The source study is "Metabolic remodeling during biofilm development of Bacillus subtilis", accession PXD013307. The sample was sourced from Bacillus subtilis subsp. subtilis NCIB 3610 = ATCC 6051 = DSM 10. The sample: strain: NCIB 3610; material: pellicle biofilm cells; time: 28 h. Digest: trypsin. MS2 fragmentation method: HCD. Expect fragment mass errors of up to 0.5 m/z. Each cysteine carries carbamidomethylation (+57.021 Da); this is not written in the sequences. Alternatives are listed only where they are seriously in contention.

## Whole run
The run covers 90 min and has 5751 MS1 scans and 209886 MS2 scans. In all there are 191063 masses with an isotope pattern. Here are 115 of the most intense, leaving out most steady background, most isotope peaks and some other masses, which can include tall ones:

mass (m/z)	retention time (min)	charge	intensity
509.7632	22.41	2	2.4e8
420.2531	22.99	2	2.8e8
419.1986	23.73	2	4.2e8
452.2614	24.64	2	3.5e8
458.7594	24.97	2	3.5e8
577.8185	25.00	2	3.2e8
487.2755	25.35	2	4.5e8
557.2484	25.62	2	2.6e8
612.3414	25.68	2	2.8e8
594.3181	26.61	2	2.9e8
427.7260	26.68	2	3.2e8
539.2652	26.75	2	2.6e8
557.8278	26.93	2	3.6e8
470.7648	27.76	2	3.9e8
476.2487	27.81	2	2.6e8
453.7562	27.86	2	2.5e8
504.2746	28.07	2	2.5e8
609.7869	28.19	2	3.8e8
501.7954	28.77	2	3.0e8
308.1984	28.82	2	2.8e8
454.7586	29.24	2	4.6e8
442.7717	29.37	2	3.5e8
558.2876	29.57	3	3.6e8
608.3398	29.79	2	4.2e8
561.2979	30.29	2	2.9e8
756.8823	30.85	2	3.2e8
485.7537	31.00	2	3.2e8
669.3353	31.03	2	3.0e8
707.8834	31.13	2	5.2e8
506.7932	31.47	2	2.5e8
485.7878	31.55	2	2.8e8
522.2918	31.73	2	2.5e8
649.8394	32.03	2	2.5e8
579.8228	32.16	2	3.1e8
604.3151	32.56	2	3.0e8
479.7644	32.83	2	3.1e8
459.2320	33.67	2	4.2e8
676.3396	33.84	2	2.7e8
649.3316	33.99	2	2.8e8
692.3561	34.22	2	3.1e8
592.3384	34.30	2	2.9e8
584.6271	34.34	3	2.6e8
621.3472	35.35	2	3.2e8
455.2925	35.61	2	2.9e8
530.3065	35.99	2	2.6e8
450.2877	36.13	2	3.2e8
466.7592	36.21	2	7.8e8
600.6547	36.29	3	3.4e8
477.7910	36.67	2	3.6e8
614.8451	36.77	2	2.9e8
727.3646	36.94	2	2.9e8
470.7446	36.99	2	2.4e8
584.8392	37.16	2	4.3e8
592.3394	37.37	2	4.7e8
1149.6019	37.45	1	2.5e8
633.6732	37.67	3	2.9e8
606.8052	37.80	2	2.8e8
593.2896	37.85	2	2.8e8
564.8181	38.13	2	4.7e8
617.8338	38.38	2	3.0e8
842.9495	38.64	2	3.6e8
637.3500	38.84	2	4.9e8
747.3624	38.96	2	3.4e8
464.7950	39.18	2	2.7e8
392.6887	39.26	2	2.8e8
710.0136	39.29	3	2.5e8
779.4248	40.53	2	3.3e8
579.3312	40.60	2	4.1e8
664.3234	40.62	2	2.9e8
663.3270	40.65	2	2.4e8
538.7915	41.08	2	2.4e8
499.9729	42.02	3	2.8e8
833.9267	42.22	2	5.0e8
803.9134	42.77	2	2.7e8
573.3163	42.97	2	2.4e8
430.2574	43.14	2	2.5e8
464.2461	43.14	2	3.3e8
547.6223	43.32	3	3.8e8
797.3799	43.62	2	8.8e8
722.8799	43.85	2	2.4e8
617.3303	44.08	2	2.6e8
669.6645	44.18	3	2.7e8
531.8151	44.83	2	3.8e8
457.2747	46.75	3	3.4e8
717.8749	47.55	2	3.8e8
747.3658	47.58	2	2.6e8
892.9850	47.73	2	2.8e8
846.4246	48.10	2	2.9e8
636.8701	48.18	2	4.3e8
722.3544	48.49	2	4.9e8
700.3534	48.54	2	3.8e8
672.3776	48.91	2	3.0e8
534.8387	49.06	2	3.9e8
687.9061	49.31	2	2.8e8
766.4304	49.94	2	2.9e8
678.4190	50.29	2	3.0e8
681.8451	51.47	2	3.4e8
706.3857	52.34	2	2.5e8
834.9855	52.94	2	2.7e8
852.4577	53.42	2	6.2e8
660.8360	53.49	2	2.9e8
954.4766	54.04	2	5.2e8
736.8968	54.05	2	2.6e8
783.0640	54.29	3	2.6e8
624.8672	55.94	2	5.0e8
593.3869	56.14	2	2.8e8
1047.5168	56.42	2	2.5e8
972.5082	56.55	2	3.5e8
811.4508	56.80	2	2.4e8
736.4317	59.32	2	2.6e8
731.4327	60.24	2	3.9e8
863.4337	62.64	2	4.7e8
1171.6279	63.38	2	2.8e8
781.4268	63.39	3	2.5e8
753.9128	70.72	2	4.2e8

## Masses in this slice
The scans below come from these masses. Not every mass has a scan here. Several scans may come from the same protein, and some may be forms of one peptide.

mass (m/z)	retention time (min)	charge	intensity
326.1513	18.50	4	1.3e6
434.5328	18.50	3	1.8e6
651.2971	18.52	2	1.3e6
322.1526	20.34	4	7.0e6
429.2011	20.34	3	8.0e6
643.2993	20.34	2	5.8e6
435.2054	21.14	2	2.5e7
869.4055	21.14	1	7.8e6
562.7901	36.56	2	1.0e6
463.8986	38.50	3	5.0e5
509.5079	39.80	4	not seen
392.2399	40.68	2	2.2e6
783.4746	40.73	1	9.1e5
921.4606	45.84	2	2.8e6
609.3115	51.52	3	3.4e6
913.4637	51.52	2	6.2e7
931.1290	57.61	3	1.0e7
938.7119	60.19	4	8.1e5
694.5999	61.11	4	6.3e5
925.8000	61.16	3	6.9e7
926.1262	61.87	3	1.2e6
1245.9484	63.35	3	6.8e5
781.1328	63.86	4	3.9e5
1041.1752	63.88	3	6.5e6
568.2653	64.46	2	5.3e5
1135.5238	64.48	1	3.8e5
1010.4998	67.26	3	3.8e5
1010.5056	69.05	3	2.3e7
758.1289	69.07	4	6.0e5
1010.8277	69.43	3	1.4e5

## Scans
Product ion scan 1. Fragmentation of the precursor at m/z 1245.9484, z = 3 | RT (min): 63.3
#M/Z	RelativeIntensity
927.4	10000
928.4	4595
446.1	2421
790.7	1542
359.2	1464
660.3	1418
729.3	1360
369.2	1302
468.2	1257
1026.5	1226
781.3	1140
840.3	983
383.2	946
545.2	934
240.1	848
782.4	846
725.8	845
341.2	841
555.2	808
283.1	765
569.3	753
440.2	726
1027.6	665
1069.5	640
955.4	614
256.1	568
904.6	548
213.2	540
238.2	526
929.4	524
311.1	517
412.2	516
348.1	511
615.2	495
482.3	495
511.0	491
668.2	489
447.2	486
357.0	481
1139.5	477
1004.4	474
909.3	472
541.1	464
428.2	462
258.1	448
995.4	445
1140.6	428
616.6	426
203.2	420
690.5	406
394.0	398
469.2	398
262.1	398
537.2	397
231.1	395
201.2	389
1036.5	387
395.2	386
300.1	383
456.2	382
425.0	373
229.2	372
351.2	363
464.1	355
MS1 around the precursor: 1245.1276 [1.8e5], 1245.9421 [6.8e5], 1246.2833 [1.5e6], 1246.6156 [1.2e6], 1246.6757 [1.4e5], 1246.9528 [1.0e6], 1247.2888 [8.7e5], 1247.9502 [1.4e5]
Annotated peaks:
  262.1 y2
  359.2 y3
  446.1 y4
  545.2 y5
  660.3 y6
  927.4 y9
  1026.5 y10
  1139.5 y11
  231.1 b2
  615.2 b5
  729.3 b6
  955.4 b8
  1069.5 b9
  725.8 b12 2+
  790.7 b13 2+
  840.3 b14 2+
  341.2 y3-H2O
  428.2 y4-H2O
  447.2 y4 M+1
  928.4 y9 M+1
  1027.6 y10 M+1
  1140.6 y11 M+1
What it could be:
- MVLDRNPENYFAEVEQATFSPGTLVPGIDVSPDK, probability 0.99
Source protein: Vegetative catalase (katA, P26901)

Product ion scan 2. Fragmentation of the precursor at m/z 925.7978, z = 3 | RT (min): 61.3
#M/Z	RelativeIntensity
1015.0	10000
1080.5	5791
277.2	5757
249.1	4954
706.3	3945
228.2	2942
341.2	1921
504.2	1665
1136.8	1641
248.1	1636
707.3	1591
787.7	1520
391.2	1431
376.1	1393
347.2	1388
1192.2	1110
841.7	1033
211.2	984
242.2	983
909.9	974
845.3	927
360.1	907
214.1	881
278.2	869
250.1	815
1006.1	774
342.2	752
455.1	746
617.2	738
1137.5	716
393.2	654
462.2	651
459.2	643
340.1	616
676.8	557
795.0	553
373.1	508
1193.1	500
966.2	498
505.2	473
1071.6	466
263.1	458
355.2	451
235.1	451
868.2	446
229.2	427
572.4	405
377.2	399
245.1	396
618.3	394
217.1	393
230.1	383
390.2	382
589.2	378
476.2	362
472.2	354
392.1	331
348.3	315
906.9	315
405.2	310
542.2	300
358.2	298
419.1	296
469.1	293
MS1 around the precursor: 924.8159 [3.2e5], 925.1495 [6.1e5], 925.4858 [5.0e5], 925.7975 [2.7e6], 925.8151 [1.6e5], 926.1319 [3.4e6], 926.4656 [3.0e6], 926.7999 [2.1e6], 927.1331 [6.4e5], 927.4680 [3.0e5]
Annotated peaks:
  248.1 y2
  347.2 y3
  462.2 y4
  706.3 y6
  787.7 y13 2+
  909.9 y15 2+
  1015.0 y17 2+
  1136.8 y19 2+
  277.2 b2
  376.1 b3
  504.2 b4
  617.2 b5
  358.2 b3-H2O
  249.1 a2
  845.3 b7 or y14 2+
  377.2 b3 M+1
  505.2 b4 M+1
  618.3 b5 M+1
  707.3 y6 M+1
What it could be:
- LYVQIMPLEDANTYRFDPFDVTK, probability 0.99
Source protein: Vegetative catalase (katA, P26901)

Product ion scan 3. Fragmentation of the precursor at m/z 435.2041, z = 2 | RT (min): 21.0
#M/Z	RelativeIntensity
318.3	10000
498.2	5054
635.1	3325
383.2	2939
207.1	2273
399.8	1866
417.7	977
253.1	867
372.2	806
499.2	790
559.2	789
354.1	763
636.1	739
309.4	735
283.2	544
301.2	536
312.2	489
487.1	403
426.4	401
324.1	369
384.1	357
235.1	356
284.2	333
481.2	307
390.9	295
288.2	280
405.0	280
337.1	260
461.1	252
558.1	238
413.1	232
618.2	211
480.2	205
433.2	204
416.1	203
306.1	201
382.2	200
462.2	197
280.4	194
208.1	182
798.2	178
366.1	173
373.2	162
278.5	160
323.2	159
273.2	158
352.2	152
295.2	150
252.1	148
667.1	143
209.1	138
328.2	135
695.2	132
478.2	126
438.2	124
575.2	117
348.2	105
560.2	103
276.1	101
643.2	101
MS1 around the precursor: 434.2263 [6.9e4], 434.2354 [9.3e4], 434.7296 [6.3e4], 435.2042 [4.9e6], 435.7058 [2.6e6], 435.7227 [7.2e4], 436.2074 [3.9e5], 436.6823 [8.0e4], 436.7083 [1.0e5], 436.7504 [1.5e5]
Annotated peaks:
  312.2 y2
  383.2 y3
  498.2 y4
  635.1 y5
  318.3 y5 2+
  399.8 y6 2+
  235.1 b2
  372.2 b3
  487.1 b4
  558.1 b5
  480.2 y4-H2O
  481.2 y4-NH3
  618.2 y5-NH3
  354.1 b3-H2O
  207.1 a2
  373.2 b3 M+1
  384.1 y3 M+1
  499.2 y4 M+1
  636.1 y5 M+1
What it could be:
- AYHDAHR, probability 0.99
Source protein: Vegetative catalase (katA, P26901)

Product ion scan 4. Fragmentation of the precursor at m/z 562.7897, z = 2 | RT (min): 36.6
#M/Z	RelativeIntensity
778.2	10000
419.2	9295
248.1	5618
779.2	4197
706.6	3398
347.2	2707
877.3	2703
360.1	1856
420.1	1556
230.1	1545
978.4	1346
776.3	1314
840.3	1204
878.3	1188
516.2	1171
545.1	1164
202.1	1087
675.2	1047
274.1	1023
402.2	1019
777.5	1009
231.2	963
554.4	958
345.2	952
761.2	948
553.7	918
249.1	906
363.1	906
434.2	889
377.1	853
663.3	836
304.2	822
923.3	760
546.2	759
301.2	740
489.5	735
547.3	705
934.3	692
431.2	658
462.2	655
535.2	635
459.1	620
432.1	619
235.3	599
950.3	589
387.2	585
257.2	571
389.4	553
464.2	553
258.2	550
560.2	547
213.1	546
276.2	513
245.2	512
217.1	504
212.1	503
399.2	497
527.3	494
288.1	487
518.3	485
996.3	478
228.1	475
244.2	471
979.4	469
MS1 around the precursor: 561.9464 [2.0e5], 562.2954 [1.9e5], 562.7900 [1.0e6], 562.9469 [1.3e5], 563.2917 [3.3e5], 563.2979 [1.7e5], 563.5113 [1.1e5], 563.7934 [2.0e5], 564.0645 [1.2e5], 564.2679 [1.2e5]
Against scan 2, the neutral mass is about 1650.81 Da lighter. Shared peaks include that scan's y2, y3, y4 and y6.
Annotated peaks:
  248.1 y2
  347.2 y3
  462.2 y4
  706.6 y6
  304.2 b2
  419.2 b3
  516.2 b4
  663.3 b5
  778.2 b6
  877.3 b7
  978.4 b8
  230.1 y2-H2O
  402.2 b3-NH3
  761.2 b6-NH3
  276.2 a2
  553.7 parent-H2O 2+
  420.1 b3 M+1
  779.2 b6 M+1
  878.3 b7 M+1
  979.4 b8 M+1
What it could be:
- RFDPFDVTK, probability 0.99
Source protein: Vegetative catalase (katA, P26901)

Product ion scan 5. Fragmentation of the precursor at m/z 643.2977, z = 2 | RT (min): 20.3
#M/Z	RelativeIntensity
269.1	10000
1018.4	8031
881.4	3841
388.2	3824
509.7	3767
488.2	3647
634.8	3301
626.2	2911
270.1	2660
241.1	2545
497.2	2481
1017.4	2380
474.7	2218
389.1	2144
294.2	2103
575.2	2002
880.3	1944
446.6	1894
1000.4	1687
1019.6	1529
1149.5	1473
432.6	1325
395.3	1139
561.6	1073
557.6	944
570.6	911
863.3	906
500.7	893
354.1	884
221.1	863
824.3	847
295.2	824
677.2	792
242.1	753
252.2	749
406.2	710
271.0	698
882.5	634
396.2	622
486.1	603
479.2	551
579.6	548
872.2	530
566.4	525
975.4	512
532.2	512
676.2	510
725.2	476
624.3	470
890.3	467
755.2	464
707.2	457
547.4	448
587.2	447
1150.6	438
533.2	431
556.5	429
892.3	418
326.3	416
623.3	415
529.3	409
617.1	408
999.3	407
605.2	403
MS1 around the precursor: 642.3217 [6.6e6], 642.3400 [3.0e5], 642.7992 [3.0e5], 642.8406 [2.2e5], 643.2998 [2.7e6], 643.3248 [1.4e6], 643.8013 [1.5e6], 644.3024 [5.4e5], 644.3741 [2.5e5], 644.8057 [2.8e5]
Annotated peaks:
  294.2 y2
  395.3 y3
  532.2 y4
  676.2 y6
  880.3 y8
  1017.4 y9
  509.7 y9 2+
  575.2 y10 2+
  269.1 b2
  406.2 b3
  1000.4 y9-NH3
  388.2 b3-H2O
  241.1 a2
  863.3 a8 or y8-NH3
What it could be:
- HMHGFGSHTFK, probability 0.99
Source protein: Vegetative catalase (katA, P26901)

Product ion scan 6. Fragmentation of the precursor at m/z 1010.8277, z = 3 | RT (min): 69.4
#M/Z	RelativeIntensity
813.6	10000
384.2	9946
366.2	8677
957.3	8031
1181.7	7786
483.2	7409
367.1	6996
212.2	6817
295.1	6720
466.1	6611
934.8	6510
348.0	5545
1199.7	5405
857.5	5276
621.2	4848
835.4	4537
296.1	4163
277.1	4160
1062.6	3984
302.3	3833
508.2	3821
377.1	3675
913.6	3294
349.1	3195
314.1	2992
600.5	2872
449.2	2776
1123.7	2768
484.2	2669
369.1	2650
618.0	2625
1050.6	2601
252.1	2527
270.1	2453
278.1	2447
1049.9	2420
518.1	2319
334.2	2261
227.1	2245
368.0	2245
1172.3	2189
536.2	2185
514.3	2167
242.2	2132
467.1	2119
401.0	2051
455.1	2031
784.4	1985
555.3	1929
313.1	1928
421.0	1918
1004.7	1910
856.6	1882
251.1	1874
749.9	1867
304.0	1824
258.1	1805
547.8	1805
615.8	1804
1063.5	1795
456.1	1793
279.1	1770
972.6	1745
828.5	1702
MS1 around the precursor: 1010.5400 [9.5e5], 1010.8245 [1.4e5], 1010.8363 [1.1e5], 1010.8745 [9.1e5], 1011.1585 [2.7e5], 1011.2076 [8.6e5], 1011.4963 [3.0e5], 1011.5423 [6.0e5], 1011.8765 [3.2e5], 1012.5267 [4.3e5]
Annotated peaks:
  377.1 y3
  508.2 y4
  621.2 y5
  835.4 y7
  813.6 y14 2+
  857.5 y15 2+
  957.3 y17 2+
  1050.6 y18 2+
  749.9 y19 3+
  1181.7 y20 2+
  212.2 b2
  313.1 b3
  384.2 b4
  483.2 b5
  784.4 b7
  295.1 b3-H2O
  366.2 b4-H2O
  484.2 b5 M+1
What it could be:
- NPTAVWDFWSLSPESLHQ[Deamidated]VTILMSDR, probability 0.15
- NPTAVWDFWSLSPESLHQVTILMSDR with an M+1 precursor, probability 0.15
- something unlisted, probability 0.70
Source protein: Vegetative catalase (katA, P26901), if the peptide is right

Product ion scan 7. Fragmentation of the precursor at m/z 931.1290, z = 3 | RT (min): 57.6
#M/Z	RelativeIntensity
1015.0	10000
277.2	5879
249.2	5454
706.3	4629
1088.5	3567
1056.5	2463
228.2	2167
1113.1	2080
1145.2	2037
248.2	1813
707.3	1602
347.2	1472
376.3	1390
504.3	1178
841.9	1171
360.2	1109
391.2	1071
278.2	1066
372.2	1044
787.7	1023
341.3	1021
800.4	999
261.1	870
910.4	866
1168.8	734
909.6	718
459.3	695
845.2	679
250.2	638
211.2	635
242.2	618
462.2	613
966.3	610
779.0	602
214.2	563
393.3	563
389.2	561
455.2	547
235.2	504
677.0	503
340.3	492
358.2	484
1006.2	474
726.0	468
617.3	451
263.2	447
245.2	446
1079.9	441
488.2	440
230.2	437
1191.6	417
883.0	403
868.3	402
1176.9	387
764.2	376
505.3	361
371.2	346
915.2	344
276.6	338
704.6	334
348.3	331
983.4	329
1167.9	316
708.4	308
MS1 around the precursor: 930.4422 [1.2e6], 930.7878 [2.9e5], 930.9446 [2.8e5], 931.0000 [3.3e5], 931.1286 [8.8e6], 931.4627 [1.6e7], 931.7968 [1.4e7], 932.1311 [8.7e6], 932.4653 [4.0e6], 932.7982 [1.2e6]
Against scan 2, this peptide measures about 15.99 Da heavier. Recurring here: scan 2's b4, b5, y2, y3, y4, y6, y13 2+ and y15 2+.
Annotated peaks:
  248.2 y2
  347.2 y3
  462.2 y4
  706.3 y6
  787.7 y13 2+
  909.6 y15 2+
  277.2 b2
  376.3 b3
  504.3 b4
  617.3 b5
  230.2 y2-H2O
  358.2 b3-H2O
  249.2 a2
  505.3 b4 M+1
  707.3 y6 M+1
What it could be:
- LYVQIM[Oxidation]PLEDANTYRFDPFDVTK, probability 0.99
Source protein: Vegetative catalase (katA, P26901)

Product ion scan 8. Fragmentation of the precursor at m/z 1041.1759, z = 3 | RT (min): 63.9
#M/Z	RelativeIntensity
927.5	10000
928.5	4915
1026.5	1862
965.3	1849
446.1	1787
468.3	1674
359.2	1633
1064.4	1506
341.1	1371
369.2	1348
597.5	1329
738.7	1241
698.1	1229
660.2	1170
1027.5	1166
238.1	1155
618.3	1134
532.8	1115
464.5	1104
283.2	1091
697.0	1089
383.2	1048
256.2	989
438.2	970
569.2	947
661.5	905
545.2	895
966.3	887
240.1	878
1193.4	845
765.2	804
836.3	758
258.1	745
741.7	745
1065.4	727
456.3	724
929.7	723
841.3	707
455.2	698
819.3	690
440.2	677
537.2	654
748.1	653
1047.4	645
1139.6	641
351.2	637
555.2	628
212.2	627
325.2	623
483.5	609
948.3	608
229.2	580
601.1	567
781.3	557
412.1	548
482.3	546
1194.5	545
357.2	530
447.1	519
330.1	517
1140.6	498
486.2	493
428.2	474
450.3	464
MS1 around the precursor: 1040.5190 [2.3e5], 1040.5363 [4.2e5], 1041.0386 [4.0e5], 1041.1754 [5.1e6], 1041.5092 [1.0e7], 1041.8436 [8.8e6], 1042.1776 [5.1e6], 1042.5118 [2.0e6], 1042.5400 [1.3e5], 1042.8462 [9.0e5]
Compared with scan 1, the neutral mass is about 614.32 Da lighter. The peaks in common include that scan's y3, y4, y5, y6, y9, y10 and y11. Moved by the same mass, divided by the ion's charge: scan 1's b8 to 341.1 (b3 here), b9 to 455.2 (b4 here), b14 2+ to 532.8 (b9 2+ here).
Annotated peaks:
  359.2 y3
  446.1 y4
  545.2 y5
  660.2 y6
  927.5 y9
  464.5 y9 2+
  1026.5 y10
  1139.6 y11
  698.1 y14 2+
  212.2 b2
  341.1 b3
  455.2 b4
  618.3 b5
  765.2 b6
  383.2 b6 2+
  836.3 b7
  1064.4 b9
  532.8 b9 2+
  1193.4 b10
  661.5 b11 2+
  697.0 b12 2+
  428.2 y4-H2O
  438.2 b4-NH3
  601.1 b5-NH3
  819.3 b7-NH3
  948.3 b8-NH3
  1047.4 b9-NH3
  965.3 b8 or y19 2+
  447.1 y4 M+1
  928.5 y9 M+1
  1027.5 y10 M+1
  1065.4 b9 M+1
  1140.6 y11 M+1
  1194.5 b10 M+1
What it could be:
- NPENYFAEVEQATFSPGTLVPGIDVSPDK, probability 0.99
Source protein: Vegetative catalase (katA, P26901)

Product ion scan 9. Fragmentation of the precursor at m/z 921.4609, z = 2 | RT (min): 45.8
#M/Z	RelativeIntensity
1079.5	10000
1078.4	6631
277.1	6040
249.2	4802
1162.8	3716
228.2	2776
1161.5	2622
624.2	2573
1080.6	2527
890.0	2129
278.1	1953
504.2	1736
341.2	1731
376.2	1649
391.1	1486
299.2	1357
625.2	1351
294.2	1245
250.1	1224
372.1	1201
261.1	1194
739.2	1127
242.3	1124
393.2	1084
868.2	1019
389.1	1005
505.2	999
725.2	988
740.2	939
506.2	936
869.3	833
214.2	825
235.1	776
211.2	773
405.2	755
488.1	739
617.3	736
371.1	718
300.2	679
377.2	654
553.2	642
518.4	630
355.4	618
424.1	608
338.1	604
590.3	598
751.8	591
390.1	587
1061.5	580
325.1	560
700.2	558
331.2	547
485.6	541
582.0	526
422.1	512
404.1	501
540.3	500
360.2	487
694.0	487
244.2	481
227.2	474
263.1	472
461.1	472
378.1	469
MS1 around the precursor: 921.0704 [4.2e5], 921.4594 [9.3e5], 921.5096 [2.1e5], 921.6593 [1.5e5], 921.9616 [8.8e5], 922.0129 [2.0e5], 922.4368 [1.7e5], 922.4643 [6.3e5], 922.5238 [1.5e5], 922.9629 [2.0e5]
Against scan 7, the neutral mass is about 949.46 Da lighter. Shared peaks include scan 7's b2, b3, b4 and b5.
Annotated peaks:
  338.1 y2
  553.2 y4
  624.2 y5
  739.2 y6
  868.2 y7
  1078.4 y9
  277.1 b2
  376.2 b3
  504.2 b4
  617.3 b5
  422.1 y3-NH3
  1061.5 y9-NH3
  249.2 a2
  625.2 y5 M+1
What it could be:
- LYVQIM[Oxidation]PLEDANTYR, probability 0.99
Source protein: Vegetative catalase (katA, P26901)

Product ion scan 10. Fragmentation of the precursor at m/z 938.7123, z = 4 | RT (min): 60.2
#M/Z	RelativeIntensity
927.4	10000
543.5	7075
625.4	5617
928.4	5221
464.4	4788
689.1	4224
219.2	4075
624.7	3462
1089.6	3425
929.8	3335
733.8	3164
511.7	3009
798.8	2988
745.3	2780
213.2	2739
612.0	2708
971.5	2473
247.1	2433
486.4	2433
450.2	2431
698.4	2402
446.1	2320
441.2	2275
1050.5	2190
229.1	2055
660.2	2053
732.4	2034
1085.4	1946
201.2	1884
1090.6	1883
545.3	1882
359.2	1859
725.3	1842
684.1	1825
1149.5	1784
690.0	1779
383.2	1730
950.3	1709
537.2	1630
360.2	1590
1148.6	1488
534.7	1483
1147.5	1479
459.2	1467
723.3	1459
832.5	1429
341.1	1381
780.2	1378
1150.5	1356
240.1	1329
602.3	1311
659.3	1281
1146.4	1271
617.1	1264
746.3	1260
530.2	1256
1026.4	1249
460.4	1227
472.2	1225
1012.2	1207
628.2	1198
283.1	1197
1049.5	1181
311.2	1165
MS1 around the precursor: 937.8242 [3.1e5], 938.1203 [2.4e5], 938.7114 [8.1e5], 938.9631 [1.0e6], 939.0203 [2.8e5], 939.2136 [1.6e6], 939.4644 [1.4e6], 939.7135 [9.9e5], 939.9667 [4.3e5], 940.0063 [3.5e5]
Relative to scan 1, this peptide measures about 16.00 Da heavier. Shared peaks include that scan's y3, y4, y5, y6, y9 and y10. Moved by the same mass, divided by the ion's charge: that scan's b2 to 247.1, b6 to 745.3, b8 to 971.5, b9 to 1085.4, b12 2+ to 733.8.
Annotated peaks:
  359.2 y3
  446.1 y4
  545.3 y5
  660.2 y6
  927.4 y9
  464.4 y9 2+
  1026.4 y10
  247.1 b2
  745.3 b6
  971.5 b8
  486.4 b8 2+
  1085.4 b9
  543.5 b9 2+
  624.7 b10 2+
  698.4 b11 2+
  733.8 b12 2+
  1012.2 b17 2+
  341.1 y3-H2O
  219.2 a2
  746.3 b6 M+1
  928.4 y9 M+1
What it could be:
- M[Oxidation]VLDRNPENYFAEVEQATFSPGTLVPGIDVSPDK, probability 0.90
Source protein: Vegetative catalase (katA, P26901)

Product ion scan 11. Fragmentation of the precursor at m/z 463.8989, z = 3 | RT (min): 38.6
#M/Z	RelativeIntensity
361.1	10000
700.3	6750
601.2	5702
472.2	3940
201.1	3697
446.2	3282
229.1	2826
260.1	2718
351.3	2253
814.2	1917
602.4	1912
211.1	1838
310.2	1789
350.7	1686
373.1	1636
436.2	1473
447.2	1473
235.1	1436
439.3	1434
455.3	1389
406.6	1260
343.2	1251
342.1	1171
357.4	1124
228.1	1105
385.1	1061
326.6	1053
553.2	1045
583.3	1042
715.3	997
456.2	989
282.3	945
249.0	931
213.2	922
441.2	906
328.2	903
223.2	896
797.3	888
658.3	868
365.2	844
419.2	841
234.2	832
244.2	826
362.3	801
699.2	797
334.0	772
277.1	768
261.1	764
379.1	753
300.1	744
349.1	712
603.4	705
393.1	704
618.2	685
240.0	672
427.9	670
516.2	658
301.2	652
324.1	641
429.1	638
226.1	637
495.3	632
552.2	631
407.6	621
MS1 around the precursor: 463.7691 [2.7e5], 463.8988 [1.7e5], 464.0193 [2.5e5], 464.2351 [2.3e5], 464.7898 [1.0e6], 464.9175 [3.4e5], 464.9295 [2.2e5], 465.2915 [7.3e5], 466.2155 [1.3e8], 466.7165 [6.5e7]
Annotated peaks:
  446.2 y3
  385.1 b3-NH3
  260.1 y2 or a2
What it could be:
- WTNAEGEGVWIK, probability 0.90
Source protein: Vegetative catalase (katA, P26901)

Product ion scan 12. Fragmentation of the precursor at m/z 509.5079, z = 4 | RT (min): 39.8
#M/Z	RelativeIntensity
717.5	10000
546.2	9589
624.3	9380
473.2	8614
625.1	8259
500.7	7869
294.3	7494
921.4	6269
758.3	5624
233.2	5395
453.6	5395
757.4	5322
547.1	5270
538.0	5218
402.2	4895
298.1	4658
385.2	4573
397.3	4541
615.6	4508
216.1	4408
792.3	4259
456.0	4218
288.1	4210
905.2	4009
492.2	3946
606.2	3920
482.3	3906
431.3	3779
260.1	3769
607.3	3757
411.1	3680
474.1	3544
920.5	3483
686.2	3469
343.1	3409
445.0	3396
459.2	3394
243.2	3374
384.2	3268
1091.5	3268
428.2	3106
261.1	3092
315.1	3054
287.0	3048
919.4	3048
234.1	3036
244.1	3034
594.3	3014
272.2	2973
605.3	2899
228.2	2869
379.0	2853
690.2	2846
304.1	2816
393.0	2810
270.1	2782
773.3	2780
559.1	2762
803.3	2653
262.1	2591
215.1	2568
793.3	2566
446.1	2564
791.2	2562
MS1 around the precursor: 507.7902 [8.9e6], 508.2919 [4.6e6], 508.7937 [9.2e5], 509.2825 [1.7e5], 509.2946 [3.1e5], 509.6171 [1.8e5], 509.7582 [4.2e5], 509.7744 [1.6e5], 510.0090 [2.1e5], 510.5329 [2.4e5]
Annotated peaks:
  294.3 y2
  431.3 y3
  594.3 y4
  792.3 y5
  1091.5 y7
  624.3 y9 2+
  717.5 y11 2+
  288.1 b2
  402.2 b3
  803.3 b13 2+
  270.1 b2-H2O
  260.1 a2
  473.2 b4 or b9 2+
  773.3 y12-H2O 2+ or y12-NH3 2+
  793.3 y5 M+1
What it could be:
- WTNAEGEGVWIK[Butyryl]YHFK, probability 0.90
Source protein: Vegetative catalase (katA, P26901)

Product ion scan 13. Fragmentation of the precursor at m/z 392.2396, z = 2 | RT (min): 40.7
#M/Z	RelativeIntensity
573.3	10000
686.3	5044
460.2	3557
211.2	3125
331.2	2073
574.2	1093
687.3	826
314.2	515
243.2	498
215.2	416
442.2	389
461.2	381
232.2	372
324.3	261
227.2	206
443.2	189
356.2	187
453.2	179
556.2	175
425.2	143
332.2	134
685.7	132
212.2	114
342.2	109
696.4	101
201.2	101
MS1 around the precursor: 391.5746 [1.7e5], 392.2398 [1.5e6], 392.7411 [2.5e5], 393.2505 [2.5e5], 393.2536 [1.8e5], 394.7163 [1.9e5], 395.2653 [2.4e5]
Annotated peaks:
  232.2 y2
  331.2 y3
  460.2 y4
  573.3 y5
  686.3 y6
  211.2 b2
  324.3 b3
  453.2 b4
  215.2 y2-NH3
  314.2 y3-NH3
  442.2 y4-H2O
  461.2 y4 M+1
  574.2 y5 M+1
  687.3 y6 M+1
What it could be:
- PLIEVGR, probability 0.99
Source protein: Vegetative catalase (katA, P26901)

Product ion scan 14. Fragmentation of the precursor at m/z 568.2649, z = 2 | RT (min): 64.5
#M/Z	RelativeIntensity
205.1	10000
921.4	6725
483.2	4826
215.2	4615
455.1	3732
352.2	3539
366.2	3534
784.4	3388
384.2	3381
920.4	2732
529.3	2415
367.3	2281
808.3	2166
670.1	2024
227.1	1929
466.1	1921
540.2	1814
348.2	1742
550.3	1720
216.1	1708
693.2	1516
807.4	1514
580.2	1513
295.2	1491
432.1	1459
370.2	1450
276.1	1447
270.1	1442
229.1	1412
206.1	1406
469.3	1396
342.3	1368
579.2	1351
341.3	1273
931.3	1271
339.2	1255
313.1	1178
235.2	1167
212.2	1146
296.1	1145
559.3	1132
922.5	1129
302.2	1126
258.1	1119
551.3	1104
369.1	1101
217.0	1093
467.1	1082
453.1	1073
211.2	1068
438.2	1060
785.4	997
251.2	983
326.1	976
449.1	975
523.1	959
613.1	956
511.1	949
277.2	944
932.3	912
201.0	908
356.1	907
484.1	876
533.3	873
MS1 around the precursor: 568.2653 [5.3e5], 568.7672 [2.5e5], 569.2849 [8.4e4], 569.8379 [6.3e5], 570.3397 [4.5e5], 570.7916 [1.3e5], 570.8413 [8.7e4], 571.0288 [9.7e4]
Annotated peaks:
  205.1 y1
  352.2 y2
  212.2 b2
  313.1 b3
  384.2 b4
  483.2 b5
  784.4 b7
  295.2 b3-H2O
  366.2 b4-H2O
  559.3 parent-H2O 2+
  484.1 b5 M+1
  785.4 b7 M+1
What it could be:
- NPTAVWDFW, probability 0.99
Source protein: Vegetative catalase (katA, P26901)

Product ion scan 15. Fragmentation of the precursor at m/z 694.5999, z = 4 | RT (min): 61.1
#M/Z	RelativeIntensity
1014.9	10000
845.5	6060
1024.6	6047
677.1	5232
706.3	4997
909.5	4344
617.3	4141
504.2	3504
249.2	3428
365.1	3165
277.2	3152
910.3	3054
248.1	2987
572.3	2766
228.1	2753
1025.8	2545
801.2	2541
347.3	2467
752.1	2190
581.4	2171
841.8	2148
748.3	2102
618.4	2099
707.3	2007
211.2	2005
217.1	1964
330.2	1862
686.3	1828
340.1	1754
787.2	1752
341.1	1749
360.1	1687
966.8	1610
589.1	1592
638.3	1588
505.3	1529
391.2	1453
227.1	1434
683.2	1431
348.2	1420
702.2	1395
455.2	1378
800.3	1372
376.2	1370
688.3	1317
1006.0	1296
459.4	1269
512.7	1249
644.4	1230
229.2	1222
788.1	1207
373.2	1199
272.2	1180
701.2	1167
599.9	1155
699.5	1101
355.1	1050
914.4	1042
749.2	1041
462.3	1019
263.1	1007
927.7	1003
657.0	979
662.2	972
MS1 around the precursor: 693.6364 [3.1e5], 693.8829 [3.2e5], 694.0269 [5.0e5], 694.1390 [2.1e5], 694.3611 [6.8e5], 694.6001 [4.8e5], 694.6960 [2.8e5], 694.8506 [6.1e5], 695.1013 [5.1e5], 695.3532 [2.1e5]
Same neutral mass as scan 2, at another charge and at about the same time. Shared peaks include that scan's b4, b5, y2, y3, y4, y6, y15 2+ and y17 2+.
Annotated peaks:
  248.1 y2
  347.3 y3
  462.3 y4
  706.3 y6
  909.5 y15 2+
  1014.9 y17 2+
  677.1 y17 3+
  277.2 b2
  376.2 b3
  504.2 b4
  617.3 b5
  845.5 b7
  330.2 y3-NH3
  688.3 y6-H2O
  249.2 a2
  644.4 y10 2+ or y16 3+
  505.3 b4 M+1
  618.4 b5 M+1
  707.3 y6 M+1
What it could be:
- LYVQIMPLEDANTYRFDPFDVTK, probability 0.99
Source protein: Vegetative catalase (katA, P26901)

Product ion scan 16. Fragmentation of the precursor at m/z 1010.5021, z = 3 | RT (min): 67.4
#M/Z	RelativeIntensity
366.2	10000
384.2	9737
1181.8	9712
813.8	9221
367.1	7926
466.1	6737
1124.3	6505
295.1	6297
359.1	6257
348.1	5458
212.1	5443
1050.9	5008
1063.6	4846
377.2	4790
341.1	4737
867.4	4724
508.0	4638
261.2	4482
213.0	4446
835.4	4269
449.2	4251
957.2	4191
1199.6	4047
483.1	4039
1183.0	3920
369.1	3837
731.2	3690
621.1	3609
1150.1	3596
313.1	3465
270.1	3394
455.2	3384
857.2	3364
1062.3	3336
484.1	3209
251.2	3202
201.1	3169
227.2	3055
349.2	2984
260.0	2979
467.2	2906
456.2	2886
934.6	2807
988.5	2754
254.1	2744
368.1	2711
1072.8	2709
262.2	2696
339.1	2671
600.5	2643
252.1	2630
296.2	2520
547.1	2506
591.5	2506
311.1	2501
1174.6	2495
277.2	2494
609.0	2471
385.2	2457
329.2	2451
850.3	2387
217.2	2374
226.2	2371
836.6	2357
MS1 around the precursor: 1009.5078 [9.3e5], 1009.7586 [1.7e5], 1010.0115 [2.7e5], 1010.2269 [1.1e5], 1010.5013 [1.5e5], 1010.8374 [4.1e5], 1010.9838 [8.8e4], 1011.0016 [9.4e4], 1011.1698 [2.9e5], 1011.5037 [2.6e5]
Relative to scan 14, the neutral mass is about 1893.97 Da heavier. Shared peaks include scan 14's b2, b3, b4 and b5.
Annotated peaks:
  377.2 y3
  508.0 y4
  311.1 y5 2+
  835.4 y7
  934.6 y8
  1199.6 y10
  600.5 y10 2+
  813.8 y14 2+
  857.2 y15 2+
  957.2 y17 2+
  212.1 b2
  313.1 b3
  384.2 b4
  483.1 b5
  295.1 b3-H2O
  385.2 b4 M+1
  836.6 y7 M+1
What it could be:
- NPTAVWDFWSLSPESLHQVTILMSDR, probability 0.99
Source protein: Vegetative catalase (katA, P26901)

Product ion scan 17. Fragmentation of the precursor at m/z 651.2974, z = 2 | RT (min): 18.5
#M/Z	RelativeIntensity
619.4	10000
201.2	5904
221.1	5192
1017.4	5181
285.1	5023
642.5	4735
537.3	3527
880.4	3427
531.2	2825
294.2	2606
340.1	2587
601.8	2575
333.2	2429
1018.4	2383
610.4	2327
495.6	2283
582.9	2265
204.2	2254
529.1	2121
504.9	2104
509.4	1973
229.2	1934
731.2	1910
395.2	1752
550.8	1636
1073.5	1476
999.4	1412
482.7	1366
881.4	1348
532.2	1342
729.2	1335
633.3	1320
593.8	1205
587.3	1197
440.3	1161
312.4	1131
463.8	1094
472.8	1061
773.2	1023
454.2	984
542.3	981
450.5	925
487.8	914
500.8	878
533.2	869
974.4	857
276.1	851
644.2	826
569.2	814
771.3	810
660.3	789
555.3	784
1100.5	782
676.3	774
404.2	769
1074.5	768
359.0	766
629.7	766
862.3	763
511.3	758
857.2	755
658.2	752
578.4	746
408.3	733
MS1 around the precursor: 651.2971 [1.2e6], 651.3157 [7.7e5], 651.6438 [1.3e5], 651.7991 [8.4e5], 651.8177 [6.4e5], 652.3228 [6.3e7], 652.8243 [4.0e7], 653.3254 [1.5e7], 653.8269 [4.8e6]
Against scan 5, this peptide measures about 16.00 Da heavier. Shared peaks include scan 5's y2, y3, y6, y8, y9 and y9 2+. Shifted by that mass, divided by the ion's charge: that scan's b2 to 285.1, y10 2+ to 582.9.
Annotated peaks:
  294.2 y2
  395.2 y3
  619.4 y5
  676.3 y6
  880.4 y8
  1017.4 y9
  509.4 y9 2+
  582.9 y10 2+
  285.1 b2
  578.4 b10 2+
  276.1 y2-H2O
  658.2 y6-H2O
  862.3 y8-H2O
  999.4 y9-H2O
  404.2 b3-H2O
  642.5 parent-H2O 2+
  881.4 y8 M+1
  1018.4 y9 M+1
What it could be:
- HM[Oxidation]HGFGSHTFK, probability 0.99
Source protein: Vegetative catalase (katA, P26901)

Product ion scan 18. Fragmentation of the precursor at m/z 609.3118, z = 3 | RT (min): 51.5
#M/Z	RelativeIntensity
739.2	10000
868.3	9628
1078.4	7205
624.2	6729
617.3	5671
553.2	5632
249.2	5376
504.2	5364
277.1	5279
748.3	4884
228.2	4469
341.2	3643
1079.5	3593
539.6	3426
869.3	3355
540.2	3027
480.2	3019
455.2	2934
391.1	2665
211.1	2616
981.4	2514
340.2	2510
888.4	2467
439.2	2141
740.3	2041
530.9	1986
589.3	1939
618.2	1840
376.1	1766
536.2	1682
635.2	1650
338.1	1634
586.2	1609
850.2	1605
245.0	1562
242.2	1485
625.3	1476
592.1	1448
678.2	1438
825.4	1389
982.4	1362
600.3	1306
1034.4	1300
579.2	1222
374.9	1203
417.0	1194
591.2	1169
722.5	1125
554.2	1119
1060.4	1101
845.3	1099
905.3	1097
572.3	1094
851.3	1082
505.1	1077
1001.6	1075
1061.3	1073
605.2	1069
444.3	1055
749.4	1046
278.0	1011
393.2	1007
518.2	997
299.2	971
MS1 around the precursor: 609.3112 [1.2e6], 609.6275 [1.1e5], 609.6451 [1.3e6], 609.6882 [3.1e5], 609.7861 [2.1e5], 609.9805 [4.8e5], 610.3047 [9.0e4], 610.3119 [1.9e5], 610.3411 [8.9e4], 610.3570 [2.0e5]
Against scan 9, this peptide measures about 15.99 Da lighter. Shared peaks include scan 9's b4, b5, y2, y4, y5, y6, y7 and y9.
Annotated peaks:
  338.1 y2
  439.2 y3
  553.2 y4
  624.2 y5
  739.2 y6
  868.3 y7
  981.4 y8
  1078.4 y9
  539.6 y9 2+
  605.2 y10 2+
  277.1 b2
  376.1 b3
  504.2 b4
  617.3 b5
  748.3 b6
  845.3 b7
  480.2 b8 2+
  536.2 y4-NH3
  1060.4 y9-H2O
  600.3 b5-NH3
  249.2 a2
  589.3 a5
  505.1 b4 M+1
  554.2 y4 M+1
  618.2 b5 M+1
  625.3 y5 M+1
  740.3 y6 M+1
  749.4 b6 M+1
  869.3 y7 M+1
  982.4 y8 M+1
  1079.5 y9 M+1
What it could be:
- LYVQIMPLEDANTYR, probability 0.99
Source protein: Vegetative catalase (katA, P26901)

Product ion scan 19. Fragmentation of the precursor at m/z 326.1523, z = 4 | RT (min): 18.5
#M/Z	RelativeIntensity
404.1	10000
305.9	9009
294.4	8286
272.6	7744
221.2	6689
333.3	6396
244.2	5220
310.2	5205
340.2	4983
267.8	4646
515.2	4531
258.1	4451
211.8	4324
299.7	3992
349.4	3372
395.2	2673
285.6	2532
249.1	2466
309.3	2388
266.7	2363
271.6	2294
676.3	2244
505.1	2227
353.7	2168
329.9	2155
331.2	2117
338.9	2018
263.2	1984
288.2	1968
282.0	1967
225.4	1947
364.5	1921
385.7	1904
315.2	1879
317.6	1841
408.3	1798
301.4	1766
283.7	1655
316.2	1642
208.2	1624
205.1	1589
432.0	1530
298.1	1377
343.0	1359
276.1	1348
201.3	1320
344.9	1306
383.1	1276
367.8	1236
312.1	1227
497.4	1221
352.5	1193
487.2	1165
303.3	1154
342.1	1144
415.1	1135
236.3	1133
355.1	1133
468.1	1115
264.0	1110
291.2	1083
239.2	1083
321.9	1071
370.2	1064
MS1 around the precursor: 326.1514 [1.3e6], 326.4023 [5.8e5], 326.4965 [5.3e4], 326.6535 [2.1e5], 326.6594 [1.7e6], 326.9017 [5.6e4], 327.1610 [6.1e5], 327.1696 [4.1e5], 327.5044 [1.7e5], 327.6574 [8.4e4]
Annotated peaks:
  395.2 y3
  310.2 y5 2+
  676.3 y6
  338.9 y6 2+
  340.2 y9 3+
  211.8 b3 2+
  385.7 b7 2+
  294.4 y2 or y8 3+
What it could be:
- HM[Oxidation]HGFGSHTFK, probability 0.99
Source protein: Vegetative catalase (katA, P26901)

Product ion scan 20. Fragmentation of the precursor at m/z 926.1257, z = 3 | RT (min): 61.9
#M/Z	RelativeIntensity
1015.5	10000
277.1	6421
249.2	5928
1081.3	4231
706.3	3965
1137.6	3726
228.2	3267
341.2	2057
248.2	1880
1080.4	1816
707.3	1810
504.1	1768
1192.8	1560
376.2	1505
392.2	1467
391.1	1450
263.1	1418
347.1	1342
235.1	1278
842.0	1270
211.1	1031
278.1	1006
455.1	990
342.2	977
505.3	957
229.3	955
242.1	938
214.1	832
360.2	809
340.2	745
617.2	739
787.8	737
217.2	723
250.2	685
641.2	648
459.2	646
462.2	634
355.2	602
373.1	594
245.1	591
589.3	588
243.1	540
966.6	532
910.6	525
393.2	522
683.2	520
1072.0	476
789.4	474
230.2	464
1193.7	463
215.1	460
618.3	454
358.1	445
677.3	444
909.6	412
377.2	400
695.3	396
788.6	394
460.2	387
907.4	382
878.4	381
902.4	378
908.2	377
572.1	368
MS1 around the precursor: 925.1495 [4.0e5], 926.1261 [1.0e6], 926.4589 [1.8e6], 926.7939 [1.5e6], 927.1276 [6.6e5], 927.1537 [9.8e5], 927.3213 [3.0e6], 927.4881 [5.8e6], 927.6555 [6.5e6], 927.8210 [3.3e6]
Relative to scan 2, the neutral mass is about 0.98 Da heavier. The peaks in common include that scan's b3, b4, b5, y2, y3, y4, y6 and y13 2+.
Annotated peaks:
  248.2 y2
  347.1 y3
  462.2 y4
  706.3 y6
  787.8 y13 2+
  966.6 y16 2+
  1015.5 y17 2+
  1080.4 y18 2+
  277.1 b2
  376.2 b3
  504.1 b4
  617.2 b5
  358.1 b3-H2O
  249.2 a2
  589.3 a5
  377.2 b3 M+1
  707.3 y6 M+1
What it could be:
- LYVQIMPLEDAN[Deamidated]TYRFDPFDVTK, probability 0.60
- something unlisted, probability 0.40
Source protein: Vegetative catalase (katA, P26901), if the peptide is right

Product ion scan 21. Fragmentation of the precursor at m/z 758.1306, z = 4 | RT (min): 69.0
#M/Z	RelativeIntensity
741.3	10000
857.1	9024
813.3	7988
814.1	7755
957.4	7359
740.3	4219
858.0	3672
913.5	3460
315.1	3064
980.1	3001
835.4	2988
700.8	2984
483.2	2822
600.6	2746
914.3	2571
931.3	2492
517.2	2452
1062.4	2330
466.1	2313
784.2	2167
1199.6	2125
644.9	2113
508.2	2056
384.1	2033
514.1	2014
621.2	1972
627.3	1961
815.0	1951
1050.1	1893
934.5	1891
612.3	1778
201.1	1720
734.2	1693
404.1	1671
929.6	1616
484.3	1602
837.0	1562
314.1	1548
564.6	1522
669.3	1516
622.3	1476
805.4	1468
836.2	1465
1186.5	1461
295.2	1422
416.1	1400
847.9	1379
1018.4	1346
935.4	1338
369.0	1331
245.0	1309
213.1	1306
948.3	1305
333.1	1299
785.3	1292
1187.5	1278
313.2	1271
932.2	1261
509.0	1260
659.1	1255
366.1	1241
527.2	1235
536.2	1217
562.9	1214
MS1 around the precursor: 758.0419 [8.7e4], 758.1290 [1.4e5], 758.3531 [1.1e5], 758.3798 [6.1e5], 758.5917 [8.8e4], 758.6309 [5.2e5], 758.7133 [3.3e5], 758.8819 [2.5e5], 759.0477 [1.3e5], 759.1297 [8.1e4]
Same neutral mass as scan 16, at another charge, but 2 min later. The peaks in common include scan 16's b5, y4, y7, y8, y10, y14 2+, y15 2+ and y17 2+.
Annotated peaks:
  508.2 y4
  621.2 y5
  734.2 y6
  835.4 y7
  934.5 y8
  1062.4 y9
  1199.6 y10
  813.3 y14 2+
  857.1 y15 2+
  913.5 y16 2+
  957.4 y17 2+
  1050.1 y18 2+
  313.2 b3
  384.1 b4
  483.2 b5
  669.3 b6
  784.2 b7
  366.1 b4-H2O
  1186.5 b10-H2O
  466.1 b5-NH3 or b8 2+
  785.3 b7 M+1
  836.2 y7 M+1
  935.4 y8 M+1
What it could be:
- NPTAVWDFWSLSPESLHQVTILMSDR, probability 0.99
Source protein: Vegetative catalase (katA, P26901)

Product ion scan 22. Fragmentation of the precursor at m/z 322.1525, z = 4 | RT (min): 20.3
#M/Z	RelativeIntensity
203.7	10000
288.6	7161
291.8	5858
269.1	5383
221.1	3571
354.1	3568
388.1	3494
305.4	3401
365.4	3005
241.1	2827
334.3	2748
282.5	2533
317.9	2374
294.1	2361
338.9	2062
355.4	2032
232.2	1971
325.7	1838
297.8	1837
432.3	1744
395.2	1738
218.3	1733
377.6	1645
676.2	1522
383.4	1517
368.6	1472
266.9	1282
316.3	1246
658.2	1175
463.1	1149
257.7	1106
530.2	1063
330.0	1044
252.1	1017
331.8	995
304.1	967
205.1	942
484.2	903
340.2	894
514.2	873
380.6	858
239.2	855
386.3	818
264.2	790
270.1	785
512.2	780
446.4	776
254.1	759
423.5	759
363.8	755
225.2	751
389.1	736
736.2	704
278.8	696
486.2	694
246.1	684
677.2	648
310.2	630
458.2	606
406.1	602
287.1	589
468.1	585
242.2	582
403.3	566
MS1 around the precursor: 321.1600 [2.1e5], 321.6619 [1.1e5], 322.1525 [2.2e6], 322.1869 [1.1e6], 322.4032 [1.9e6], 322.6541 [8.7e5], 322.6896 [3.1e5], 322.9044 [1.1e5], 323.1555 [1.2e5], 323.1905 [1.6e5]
The same neutral mass as scan 5, in a different charge state and at about the same time. Recurring here: that scan's b2, b3, y2, y3 and y6.
Annotated peaks:
  294.1 y2
  395.2 y3
  310.2 y5 2+
  676.2 y6
  338.9 y6 2+
  269.1 b2
  406.1 b3
  203.7 b3 2+
  463.1 b4
  232.2 b4 2+
  305.4 b5 2+
  334.3 b6 2+
  446.4 b8 2+
  514.2 y4-H2O
  388.1 b3-H2O
  241.1 a2
  317.9 parent-H2O 4+
  389.1 b3-H2O M+1
  677.2 y6 M+1
What it could be:
- HMHGFGSHTFK, probability 0.99
Source protein: Vegetative catalase (katA, P26901)

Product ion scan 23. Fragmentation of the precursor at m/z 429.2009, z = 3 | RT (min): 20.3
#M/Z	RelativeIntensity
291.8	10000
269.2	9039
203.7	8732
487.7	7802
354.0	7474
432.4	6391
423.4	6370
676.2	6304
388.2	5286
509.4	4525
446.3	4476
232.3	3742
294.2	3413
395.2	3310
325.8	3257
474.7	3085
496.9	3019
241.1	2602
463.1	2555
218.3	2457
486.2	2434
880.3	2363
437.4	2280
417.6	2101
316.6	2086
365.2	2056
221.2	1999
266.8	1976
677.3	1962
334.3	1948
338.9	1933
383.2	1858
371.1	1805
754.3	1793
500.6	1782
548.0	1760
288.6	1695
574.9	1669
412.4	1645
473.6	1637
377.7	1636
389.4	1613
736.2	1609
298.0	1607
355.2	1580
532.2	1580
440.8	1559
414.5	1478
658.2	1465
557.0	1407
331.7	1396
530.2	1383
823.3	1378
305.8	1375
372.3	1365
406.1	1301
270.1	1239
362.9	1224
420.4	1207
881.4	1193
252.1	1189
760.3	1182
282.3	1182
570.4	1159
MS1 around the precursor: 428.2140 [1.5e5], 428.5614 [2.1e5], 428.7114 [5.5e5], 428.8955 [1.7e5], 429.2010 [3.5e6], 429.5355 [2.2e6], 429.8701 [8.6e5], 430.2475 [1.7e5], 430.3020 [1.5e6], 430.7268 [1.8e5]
Same neutral mass as scan 22, in a different charge state and at about the same time. Recurring here: that scan's b4 2+, b5 2+, b6 2+, b8 2+, y2, y3, y6 and y6 2+.
Annotated peaks:
  294.2 y2
  395.2 y3
  532.2 y4
  266.8 y4 2+
  676.2 y6
  338.9 y6 2+
  823.3 y7
  412.4 y7 2+
  880.3 y8
  440.8 y8 2+
  509.4 y9 2+
  574.9 y10 2+
  269.2 b2
  406.1 b3
  203.7 b3 2+
  463.1 b4
  232.3 b4 2+
  305.8 b5 2+
  334.3 b6 2+
  754.3 b7
  446.3 b8 2+
  496.9 b9 2+
  570.4 b10 2+
  241.1 a2
  423.4 parent-H2O 3+
  677.3 y6 M+1
  881.4 y8 M+1
What it could be:
- HMHGFGSHTFK, probability 0.99
Source protein: Vegetative catalase (katA, P26901)

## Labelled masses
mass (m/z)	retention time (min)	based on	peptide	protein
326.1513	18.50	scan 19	HM[Oxidation]HGFGSHTFK	katA
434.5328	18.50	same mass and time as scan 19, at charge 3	HM[Oxidation]HGFGSHTFK	katA
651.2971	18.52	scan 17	HM[Oxidation]HGFGSHTFK	katA
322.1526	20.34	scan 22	HMHGFGSHTFK	katA
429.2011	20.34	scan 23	HMHGFGSHTFK	katA
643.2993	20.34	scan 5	HMHGFGSHTFK	katA
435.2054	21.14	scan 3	AYHDAHR	katA
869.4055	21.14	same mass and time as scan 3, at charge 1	AYHDAHR	katA
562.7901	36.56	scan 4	RFDPFDVTK	katA
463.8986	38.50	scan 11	WTNAEGEGVWIK	katA
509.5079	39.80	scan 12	WTNAEGEGVWIK[Butyryl]YHFK	katA
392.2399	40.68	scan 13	PLIEVGR	katA
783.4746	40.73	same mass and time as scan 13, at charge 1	PLIEVGR	katA
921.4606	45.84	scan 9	LYVQIM[Oxidation]PLEDANTYR	katA
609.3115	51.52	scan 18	LYVQIMPLEDANTYR	katA
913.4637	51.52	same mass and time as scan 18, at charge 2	LYVQIMPLEDANTYR	katA
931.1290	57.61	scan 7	LYVQIM[Oxidation]PLEDANTYRFDPFDVTK	katA
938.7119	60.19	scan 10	M[Oxidation]VLDRNPENYFAEVEQATFSPGTLVPGIDVSPDK	katA
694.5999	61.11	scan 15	LYVQIMPLEDANTYRFDPFDVTK	katA
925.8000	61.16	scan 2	LYVQIMPLEDANTYRFDPFDVTK	katA
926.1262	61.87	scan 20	LYVQIMPLEDAN[Deamidated]TYRFDPFDVTK (uncertain)	katA, if the peptide is right
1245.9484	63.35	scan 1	MVLDRNPENYFAEVEQATFSPGTLVPGIDVSPDK	katA
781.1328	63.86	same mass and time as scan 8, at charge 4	NPENYFAEVEQATFSPGTLVPGIDVSPDK	katA
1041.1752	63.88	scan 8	NPENYFAEVEQATFSPGTLVPGIDVSPDK	katA
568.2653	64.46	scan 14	NPTAVWDFW	katA
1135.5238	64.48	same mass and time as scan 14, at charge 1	NPTAVWDFW	katA
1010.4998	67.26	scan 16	NPTAVWDFWSLSPESLHQVTILMSDR	katA
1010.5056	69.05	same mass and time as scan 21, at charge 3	NPTAVWDFWSLSPESLHQVTILMSDR	katA
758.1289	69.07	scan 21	NPTAVWDFWSLSPESLHQVTILMSDR	katA
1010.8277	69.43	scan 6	NPTAVWDFWSLSPESLHQ[Deamidated]VTILMSDR (only a guess)	katA, if the peptide is right

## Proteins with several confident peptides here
- Scans 1, 2, 3, 4, 5, 7, 8, 9, 10, 11, 12, 13, 14, 15, 16, 17, 18, 19, 21, 22 and 23: 12 peptides of Vegetative catalase (katA, P26901). These scans cover residues 157-182, 190-216, 258-280, 288-328 and 336-342 of its 483 residues. Scans 6 and 20 may belong here too.